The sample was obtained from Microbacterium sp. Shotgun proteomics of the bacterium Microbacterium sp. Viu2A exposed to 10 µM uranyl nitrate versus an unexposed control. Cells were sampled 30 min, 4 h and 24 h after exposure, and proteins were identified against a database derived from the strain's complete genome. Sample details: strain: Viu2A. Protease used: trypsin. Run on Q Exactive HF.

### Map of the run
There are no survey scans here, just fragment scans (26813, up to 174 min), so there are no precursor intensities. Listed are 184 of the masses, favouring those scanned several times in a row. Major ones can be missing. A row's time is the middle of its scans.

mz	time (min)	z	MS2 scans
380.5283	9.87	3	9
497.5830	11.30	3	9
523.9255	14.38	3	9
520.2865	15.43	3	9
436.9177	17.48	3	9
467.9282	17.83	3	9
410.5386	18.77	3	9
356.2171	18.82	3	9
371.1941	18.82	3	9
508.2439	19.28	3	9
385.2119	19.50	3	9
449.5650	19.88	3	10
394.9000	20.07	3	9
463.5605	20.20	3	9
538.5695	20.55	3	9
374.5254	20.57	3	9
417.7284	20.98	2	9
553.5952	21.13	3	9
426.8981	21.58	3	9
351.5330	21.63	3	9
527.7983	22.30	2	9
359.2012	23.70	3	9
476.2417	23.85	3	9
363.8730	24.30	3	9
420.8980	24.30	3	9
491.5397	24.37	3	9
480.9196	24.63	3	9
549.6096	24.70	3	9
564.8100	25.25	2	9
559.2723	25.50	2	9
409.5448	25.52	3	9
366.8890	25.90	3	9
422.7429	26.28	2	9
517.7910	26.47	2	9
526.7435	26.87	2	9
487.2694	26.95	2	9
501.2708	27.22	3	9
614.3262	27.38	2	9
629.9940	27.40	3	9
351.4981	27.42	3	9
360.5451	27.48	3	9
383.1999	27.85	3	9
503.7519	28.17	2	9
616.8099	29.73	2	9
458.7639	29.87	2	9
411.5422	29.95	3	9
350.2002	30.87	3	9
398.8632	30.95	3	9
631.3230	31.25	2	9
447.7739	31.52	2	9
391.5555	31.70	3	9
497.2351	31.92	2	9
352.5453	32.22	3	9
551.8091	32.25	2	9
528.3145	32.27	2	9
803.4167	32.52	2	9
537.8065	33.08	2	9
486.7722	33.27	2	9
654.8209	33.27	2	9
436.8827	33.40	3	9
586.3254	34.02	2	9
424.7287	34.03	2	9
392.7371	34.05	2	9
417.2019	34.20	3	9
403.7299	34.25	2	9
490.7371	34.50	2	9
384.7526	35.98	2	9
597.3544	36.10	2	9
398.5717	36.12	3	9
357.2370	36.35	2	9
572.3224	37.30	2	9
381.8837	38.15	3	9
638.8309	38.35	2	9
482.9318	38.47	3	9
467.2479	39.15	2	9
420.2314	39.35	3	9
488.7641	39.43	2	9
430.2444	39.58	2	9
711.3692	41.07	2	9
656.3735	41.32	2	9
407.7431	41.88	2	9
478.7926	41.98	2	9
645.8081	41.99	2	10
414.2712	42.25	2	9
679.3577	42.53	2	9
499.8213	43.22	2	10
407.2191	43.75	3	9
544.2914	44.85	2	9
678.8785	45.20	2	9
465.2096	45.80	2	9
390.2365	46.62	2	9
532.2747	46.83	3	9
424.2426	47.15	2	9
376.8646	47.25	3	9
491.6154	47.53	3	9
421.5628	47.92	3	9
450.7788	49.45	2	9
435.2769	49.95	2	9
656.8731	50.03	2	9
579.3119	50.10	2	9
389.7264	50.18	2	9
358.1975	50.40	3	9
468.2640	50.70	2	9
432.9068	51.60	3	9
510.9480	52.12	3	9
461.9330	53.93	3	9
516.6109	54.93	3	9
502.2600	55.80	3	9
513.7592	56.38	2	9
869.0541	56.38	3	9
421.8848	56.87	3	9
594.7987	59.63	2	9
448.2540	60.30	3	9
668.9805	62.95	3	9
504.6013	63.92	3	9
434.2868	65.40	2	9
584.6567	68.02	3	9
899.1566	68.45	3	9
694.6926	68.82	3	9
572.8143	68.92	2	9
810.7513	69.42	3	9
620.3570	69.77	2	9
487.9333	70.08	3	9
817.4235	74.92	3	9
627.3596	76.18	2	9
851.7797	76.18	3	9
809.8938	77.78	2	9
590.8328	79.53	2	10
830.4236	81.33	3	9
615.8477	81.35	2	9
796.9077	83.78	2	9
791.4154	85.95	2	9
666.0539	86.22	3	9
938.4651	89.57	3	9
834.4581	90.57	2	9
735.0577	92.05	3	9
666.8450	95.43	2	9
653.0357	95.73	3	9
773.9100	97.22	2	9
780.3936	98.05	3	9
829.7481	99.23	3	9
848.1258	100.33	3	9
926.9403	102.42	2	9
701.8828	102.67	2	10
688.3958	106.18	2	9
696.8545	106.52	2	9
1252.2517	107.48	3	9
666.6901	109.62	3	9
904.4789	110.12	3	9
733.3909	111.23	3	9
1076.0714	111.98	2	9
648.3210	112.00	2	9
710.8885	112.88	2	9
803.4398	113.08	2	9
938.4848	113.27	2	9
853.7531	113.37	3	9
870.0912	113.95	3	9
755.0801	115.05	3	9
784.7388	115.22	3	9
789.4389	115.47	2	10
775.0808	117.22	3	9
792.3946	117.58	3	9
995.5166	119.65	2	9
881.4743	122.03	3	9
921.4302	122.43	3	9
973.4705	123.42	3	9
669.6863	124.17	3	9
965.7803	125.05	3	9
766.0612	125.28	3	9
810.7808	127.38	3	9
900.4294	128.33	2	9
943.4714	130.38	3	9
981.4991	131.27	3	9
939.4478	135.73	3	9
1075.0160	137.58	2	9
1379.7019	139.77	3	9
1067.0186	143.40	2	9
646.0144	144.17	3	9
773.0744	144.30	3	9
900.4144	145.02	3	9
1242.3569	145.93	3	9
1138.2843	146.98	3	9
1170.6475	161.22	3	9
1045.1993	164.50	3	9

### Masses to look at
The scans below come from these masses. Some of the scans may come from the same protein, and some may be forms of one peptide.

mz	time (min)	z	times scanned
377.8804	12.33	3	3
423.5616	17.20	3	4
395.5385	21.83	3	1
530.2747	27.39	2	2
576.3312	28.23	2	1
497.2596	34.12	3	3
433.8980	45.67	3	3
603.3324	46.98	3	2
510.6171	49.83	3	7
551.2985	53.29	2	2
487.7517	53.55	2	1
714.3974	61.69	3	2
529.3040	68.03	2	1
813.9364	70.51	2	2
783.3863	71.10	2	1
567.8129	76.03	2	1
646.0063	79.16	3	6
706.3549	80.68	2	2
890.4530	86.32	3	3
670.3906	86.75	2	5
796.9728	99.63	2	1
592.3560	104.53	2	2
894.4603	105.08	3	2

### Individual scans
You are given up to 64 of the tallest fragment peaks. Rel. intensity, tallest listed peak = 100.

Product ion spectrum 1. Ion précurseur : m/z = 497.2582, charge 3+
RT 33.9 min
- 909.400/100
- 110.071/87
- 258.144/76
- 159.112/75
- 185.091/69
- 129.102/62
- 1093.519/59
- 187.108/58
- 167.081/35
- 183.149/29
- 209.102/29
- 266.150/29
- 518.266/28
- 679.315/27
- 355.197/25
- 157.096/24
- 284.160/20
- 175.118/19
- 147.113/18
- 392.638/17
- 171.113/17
Peptide candidates: no peptide assigned

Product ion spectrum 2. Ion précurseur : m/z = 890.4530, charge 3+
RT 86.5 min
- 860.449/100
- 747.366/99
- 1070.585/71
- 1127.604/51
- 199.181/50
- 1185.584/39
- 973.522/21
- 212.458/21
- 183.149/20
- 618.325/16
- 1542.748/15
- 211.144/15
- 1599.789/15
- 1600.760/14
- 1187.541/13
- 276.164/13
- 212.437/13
Peptide candidates: {"LIGATAHYATADLDEGPIIEQDVTR": "highly likely"}
Matched peaks: 860.449: y7; 747.366: y6; 1070.585: y9; 1127.604: y10; 199.181: a2; 1185.584: b12; 973.522: y8; 183.149: internal PI-CO; 618.325: y5; 1542.748: b15; 211.144: internal PI; 1599.789: b16; 276.164: y2

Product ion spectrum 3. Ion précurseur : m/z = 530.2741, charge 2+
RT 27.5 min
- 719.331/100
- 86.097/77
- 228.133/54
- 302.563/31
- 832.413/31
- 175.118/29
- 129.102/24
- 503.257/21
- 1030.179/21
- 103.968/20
Peptide candidates: {"AGVLTDEQAR": "highly likely"}
Matched peaks: 719.331: y6; 86.097: immonium L/I; 228.133: b3; 832.413: y7; 175.118: y1; 503.257: y4

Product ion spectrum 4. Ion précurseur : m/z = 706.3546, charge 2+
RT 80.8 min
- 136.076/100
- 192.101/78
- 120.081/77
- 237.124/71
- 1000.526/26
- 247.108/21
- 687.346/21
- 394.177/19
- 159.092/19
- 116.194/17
Peptide candidates: {"YTFANKPSWQGI": "about even"}
Matched peaks: 136.076: immonium Y; 120.081: immonium F; 237.124: a2; 1000.526: y9; 247.108: b2-H2O; 687.346: y6; 394.177: b3-H2O; 159.092: immonium W

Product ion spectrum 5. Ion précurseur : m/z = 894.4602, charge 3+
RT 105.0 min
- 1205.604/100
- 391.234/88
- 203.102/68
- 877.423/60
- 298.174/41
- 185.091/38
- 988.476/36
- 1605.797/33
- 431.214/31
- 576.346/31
Peptide candidates: {"TTLDFVTAVQGETISLQGEDGKPFK": "highly likely"}
Matched peaks: 1205.604: y11; 391.234: y3; 203.102: b2; 877.423: y8; 298.174: b3-H2O; 185.091: b2-H2O; 988.476: y9-NH3; 1605.797: y15; 431.214: b4; 576.346: y5

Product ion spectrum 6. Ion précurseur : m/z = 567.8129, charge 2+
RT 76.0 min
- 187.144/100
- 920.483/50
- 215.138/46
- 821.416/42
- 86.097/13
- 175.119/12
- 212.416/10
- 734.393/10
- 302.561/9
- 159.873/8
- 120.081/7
Peptide candidates: {"TLVSSMIIDR": "highly likely"}
Matched peaks: 187.144: a2; 920.483: y8; 215.138: b2; 821.416: y7; 86.097: immonium L/I; 175.119: y1; 734.393: y6

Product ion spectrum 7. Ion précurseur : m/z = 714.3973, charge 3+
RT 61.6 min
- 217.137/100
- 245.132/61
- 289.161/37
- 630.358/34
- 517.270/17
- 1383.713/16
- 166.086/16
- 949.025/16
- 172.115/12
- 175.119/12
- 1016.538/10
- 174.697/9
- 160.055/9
Peptide candidates: {"MLIAQRPTLTEEKIVENR": "highly likely"}
Matched peaks: 217.137: a2; 245.132: b2; 289.161: y2; 630.358: y5; 517.270: y4; 1383.713: b12; 949.025: y16²⁺; 175.119: y1; 1016.538: y8

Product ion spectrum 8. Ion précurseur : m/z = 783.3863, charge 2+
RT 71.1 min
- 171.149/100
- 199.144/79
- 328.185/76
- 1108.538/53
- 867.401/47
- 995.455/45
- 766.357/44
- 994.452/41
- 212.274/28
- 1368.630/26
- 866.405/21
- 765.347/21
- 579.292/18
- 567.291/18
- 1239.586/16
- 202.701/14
Peptide candidates: {"VVEMLQTGEFQER": "almost certain"}
Matched peaks: 171.149: a2; 199.144: b2; 328.185: b3; 995.455: y8 iso1; 994.452: y8; 866.405: y7; 765.347: y6; 579.292: y4

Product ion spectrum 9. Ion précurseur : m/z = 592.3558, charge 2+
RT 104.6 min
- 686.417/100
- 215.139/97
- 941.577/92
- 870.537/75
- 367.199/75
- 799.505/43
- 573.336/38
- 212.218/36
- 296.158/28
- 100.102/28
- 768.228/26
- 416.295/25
Peptide candidates: {"ELAALLVEGLR": "almost certain"}
Matched peaks: 686.417: y6; 215.139: a2; 941.577: y9; 870.537: y8; 367.199: b4-H2O; 799.505: y7; 573.336: y5; 296.158: b3-H2O

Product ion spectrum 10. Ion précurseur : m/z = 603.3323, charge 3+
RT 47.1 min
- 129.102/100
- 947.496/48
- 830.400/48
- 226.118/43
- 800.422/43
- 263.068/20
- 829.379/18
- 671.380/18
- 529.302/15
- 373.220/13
Peptide candidates: {"VNKPLTAHFEAAGVTPR": "highly likely"}
Matched peaks: 947.496: y9; 800.422: y8; 671.380: y7; 529.302: y5; 373.220: y3

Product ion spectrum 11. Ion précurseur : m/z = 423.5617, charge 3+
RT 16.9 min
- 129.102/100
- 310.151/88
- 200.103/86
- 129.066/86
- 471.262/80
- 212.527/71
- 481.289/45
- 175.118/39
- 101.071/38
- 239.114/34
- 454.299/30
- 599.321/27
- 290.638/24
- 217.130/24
Peptide candidates: {"AGAQPSPSRLER": "highly likely"}
Matched peaks: 310.151: b4-H2O; 200.103: b3; 129.066: b2; 471.262: y8²⁺; 175.118: y1; 101.071: a2; 599.321: y11²⁺

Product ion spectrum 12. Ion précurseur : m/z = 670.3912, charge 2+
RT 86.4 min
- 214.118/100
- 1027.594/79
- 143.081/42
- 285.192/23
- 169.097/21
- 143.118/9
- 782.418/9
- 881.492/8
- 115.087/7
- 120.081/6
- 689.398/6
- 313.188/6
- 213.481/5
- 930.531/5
Peptide candidates: {"AAAVPGALWTGVVK": "highly likely"}
Matched peaks: 214.118: b3; 1027.594: y10; 143.081: b2; 285.192: a4; 115.087: a2; 689.398: y6; 313.188: b4; 930.531: y9

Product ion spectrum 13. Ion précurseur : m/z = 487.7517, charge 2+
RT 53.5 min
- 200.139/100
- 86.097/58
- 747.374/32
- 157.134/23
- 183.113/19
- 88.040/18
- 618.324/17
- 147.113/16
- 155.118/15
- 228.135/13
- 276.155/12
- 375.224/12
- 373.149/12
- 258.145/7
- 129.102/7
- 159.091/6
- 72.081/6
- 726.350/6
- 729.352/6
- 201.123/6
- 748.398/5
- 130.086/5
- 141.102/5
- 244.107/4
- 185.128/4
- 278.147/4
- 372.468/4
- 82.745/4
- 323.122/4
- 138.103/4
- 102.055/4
Peptide candidates: {"NIEGWVEK": "almost certain"}
Matched peaks: 200.139: a2; 86.097: immonium L/I; 747.374: y6; 618.324: y5; 147.113: y1; 228.135: b2; 276.155: y2; 375.224: y3; 373.149: internal EGW; 258.145: y2-H2O; 129.102: y1-H2O; 159.091: immonium W; 72.081: immonium V; 729.352: y6-H2O; 130.086: y1-NH3; 244.107: internal GW; 102.055: immonium E

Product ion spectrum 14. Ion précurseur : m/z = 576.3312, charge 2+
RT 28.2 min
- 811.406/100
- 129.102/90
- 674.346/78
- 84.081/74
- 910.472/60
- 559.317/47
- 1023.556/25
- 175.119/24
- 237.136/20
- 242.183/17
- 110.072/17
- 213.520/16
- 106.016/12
Peptide candidates: {"KLVHDIAAER": "almost certain"}
Matched peaks: 811.406: y7; 674.346: y6; 84.081: immonium K-NH3; 910.472: y8; 559.317: y5; 1023.556: y9; 175.119: y1; 237.136: internal VH; 242.183: b2; 110.072: immonium H

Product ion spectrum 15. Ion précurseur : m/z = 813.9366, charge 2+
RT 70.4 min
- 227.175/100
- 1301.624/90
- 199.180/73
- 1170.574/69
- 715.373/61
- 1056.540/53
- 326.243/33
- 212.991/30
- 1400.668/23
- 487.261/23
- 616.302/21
Peptide candidates: {"IIVMNGGNIVEAGPSR": "highly likely"}
Matched peaks: 227.175: b2; 1301.624: y13; 199.180: a2; 1170.574: y12; 715.373: y7; 1056.540: y11; 326.243: b3; 487.261: y5; 616.302: y6

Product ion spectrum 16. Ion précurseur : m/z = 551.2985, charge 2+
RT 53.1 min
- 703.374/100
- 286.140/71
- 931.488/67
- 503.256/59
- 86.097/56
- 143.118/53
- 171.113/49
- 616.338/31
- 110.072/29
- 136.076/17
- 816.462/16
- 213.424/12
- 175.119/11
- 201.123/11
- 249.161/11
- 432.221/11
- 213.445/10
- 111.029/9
Peptide candidates: {"VADLSLAEAGR": "almost certain"}
Matched peaks: 703.374: y7; 286.140: b3; 931.488: y9; 503.256: y5; 86.097: immonium L/I; 143.118: a2; 171.113: b2; 616.338: y6; 816.462: y8; 175.119: y1; 201.123: internal LS; 432.221: y4

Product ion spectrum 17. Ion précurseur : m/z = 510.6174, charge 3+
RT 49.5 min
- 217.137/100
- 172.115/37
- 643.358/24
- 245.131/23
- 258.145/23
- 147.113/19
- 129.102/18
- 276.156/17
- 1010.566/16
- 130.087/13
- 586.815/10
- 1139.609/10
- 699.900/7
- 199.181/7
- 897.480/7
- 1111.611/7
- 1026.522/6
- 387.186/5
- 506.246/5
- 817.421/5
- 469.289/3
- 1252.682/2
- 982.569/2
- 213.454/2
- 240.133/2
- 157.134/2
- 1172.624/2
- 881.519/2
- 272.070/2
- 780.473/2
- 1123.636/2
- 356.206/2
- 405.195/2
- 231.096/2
Relative to scan 7, the neutral mass is about 611.34 Da lighter. The peaks in common include that scan's b2. Shifted by that mass, divided by the ion's charge: scan 7's y8 to 405.195 (y3 here), y16²⁺ to 643.358 (y11²⁺ here).
Peptide candidates: {"MLIAQRPTLTEEK": "almost certain"}
Matched peaks: 217.137: a2; 643.358: y11²⁺; 245.131: b2; 258.145: y2-H2O; 147.113: y1; 129.102: y1-H2O; 276.156: y2; 130.087: y1-NH3; 586.815: y10²⁺; 699.900: y12²⁺; 387.186: y3-H2O; 506.246: y4; 817.421: y7; 469.289: internal IAQR; 1172.624: y10; 356.206: internal AQR; 405.195: y3; 231.096: internal TE

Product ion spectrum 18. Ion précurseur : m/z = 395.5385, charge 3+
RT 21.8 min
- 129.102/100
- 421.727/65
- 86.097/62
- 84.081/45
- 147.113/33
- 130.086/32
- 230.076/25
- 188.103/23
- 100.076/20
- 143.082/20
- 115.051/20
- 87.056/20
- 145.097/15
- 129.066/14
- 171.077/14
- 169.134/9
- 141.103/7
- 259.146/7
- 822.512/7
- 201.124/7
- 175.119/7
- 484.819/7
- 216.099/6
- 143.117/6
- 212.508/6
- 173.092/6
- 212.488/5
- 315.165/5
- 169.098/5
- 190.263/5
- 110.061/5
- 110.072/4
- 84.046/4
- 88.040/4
Peptide candidates: {"GGDLPVEERGR": "almost certain"}
Matched peaks: 421.727: y7²⁺; 86.097: immonium L/I; 230.076: b3; 115.051: b2; 87.056: a2; 259.146: y4²⁺; 175.119: y1; 84.046: immonium E-H2O; 88.040: immonium D

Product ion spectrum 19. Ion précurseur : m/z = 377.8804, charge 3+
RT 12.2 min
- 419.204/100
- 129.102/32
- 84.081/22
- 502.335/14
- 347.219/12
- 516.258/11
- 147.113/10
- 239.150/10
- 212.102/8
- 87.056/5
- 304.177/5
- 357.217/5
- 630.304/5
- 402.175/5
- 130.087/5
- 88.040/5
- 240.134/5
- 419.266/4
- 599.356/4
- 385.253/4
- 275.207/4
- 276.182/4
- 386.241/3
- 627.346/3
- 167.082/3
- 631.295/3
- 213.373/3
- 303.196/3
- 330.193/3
Peptide candidates: {"RFDPNVQKK": "almost certain"}
Matched peaks: 419.204: b3; 129.102: y1-H2O; 84.081: immonium K-NH3; 502.335: y4; 516.258: b4; 147.113: y1; 212.102: internal PN; 87.056: immonium N; 304.177: b2; 357.217: y6²⁺; 630.304: b5; 402.175: b3-NH3; 130.087: y1-NH3; 88.040: immonium D; 599.356: y5-NH3; 385.253: y3-H2O; 275.207: y2; 276.182: a2; 386.241: y3-NH3

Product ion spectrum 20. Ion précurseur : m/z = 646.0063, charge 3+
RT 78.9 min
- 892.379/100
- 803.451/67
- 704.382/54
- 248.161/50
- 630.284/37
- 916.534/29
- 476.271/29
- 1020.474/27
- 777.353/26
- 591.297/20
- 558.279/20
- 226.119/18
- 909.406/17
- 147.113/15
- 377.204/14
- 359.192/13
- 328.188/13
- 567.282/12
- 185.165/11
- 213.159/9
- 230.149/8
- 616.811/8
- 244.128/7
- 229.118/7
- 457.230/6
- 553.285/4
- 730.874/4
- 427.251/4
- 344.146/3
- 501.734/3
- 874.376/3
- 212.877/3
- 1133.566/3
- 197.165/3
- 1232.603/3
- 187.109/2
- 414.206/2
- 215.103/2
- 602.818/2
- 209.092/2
Peptide candidates: {"AGERTDFDKLVLDVETK": "almost certain"}
Matched peaks: 892.379: b8; 803.451: y7; 704.382: y6; 248.161: y2; 630.284: b6; 916.534: y8; 476.271: y4; 1020.474: b9; 777.353: b7; 591.297: y5; 558.279: b10-H2O²⁺; 147.113: y1; 377.204: y3; 359.192: y3-H2O; 328.188: internal VLD; 567.282: b10²⁺; 185.165: internal LV-CO; 213.159: internal LV; 230.149: y2-H2O; 616.811: b11²⁺; 244.128: internal DK; 229.118: internal LD; 457.230: internal LDVE; 730.874: b13²⁺; 344.146: internal DVE; 501.734: b9-H2O²⁺; 874.376: b8-H2O; 1133.566: b10; 187.109: internal DV-CO; 414.206: b4; 215.103: internal DV

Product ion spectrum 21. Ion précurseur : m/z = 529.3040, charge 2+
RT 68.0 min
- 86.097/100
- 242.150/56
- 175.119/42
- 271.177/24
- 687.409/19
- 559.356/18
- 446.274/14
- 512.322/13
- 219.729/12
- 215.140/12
Peptide candidates: {"GALEQLALSR": "almost certain"}
Matched peaks: 86.097: immonium L/I; 242.150: b3; 175.119: y1; 271.177: y5-H2O²⁺; 687.409: y6; 559.356: y5; 446.274: y4

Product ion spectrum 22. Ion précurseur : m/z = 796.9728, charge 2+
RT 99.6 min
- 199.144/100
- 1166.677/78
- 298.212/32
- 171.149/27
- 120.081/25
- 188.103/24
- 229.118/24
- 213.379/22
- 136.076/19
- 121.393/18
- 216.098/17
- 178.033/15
Peptide candidates: {"VVVEPAGAAGVAAILAGK": "about even"}
Matched peaks: 199.144: b2; 1166.677: y14; 298.212: b3; 171.149: a2; 229.118: internal VE

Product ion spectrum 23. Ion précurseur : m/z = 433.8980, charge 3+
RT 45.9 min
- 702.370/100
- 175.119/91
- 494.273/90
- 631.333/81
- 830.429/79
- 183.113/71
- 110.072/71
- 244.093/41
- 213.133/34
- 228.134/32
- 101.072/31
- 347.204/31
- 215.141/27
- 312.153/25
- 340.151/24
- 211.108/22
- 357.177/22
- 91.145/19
Peptide candidates: {"LNELQAHFATR": "almost certain"}
Matched peaks: 702.370: y6; 175.119: y1; 494.273: y4; 631.333: y5; 830.429: y7; 110.072: immonium H; 244.093: internal NE; 228.134: b2; 101.072: immonium Q; 347.204: y3; 340.151: b3-NH3; 211.108: b2-NH3; 357.177: b3

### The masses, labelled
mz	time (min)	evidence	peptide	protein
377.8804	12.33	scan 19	RFDPNVQKK	rpmB
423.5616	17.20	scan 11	AGAQPSPSRLER	ispDF
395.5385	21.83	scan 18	GGDLPVEERGR	Dehydrogenase (A0A4Y4B5A4)
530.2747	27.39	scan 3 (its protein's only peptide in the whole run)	AGVLTDEQAR	Lrp/AsnC family transcriptional regulator (A0ACD4B682) (rests on one peptide)
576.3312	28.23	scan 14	KLVHDIAAER	DNA-binding protein (A0ACD4B6Q7)
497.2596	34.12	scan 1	unlabelled	-
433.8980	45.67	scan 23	LNELQAHFATR	AAA family ATPase (A0AAD3X890)
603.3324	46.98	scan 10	VNKPLTAHFEAAGVTPR	rplC
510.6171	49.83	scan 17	MLIAQRPTLTEEK	DNA-directed RNA polymerase subunit alpha (A0ACD4B485)
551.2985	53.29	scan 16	VADLSLAEAGR	ahcY
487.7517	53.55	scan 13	NIEGWVEK	glmU
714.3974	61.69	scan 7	MLIAQRPTLTEEKIVENR	DNA-directed RNA polymerase subunit alpha (A0ACD4B485)
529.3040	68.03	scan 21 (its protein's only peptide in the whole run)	GALEQLALSR	GntR family transcriptional regulator (A0AAD3X2D2) (rests on one peptide)
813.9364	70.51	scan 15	IIVMNGGNIVEAGPSR	ABC transporter ATP-binding protein (A0ACD4B2I8)
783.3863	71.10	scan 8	VVEMLQTGEFQER	rocD
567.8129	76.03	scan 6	TLVSSMIIDR	pgm
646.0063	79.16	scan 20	AGERTDFDKLVLDVETK	DNA-directed RNA polymerase subunit alpha (A0ACD4B485)
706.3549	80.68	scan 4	YTFANKPSWQGI (uncertain)	nagB, if the peptide is right
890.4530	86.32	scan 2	LIGATAHYATADLDEGPIIEQDVTR	purU
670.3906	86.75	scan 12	AAAVPGALWTGVVK	Protoporphyrinogen oxidase (A0AAD3ZYL8)
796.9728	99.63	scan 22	VVVEPAGAAGVAAILAGK (uncertain)	ilvA, if the peptide is right
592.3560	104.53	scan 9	ELAALLVEGLR	AAA family ATPase (A0AAD3X890)
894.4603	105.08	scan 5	TTLDFVTAVQGETISLQGEDGKPFK	DnaJ domain-containing protein (A0ACD4B5J1)

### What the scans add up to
- Scans 7, 17 and 20: 3 peptides of DNA-directed RNA polymerase subunit alpha (NMQ05_14460, A0ACD4B485, Microbacterium maritypicum). These scans cover residues 1-18 and 183-199 of its 329 residues.
- Scans 9 and 23: 2 peptides of AAA family ATPase (F6W70_10435, A0AAD3X890, Microbacterium maritypicum). These scans cover residues 507-517 and 551-561 of its 565 residues.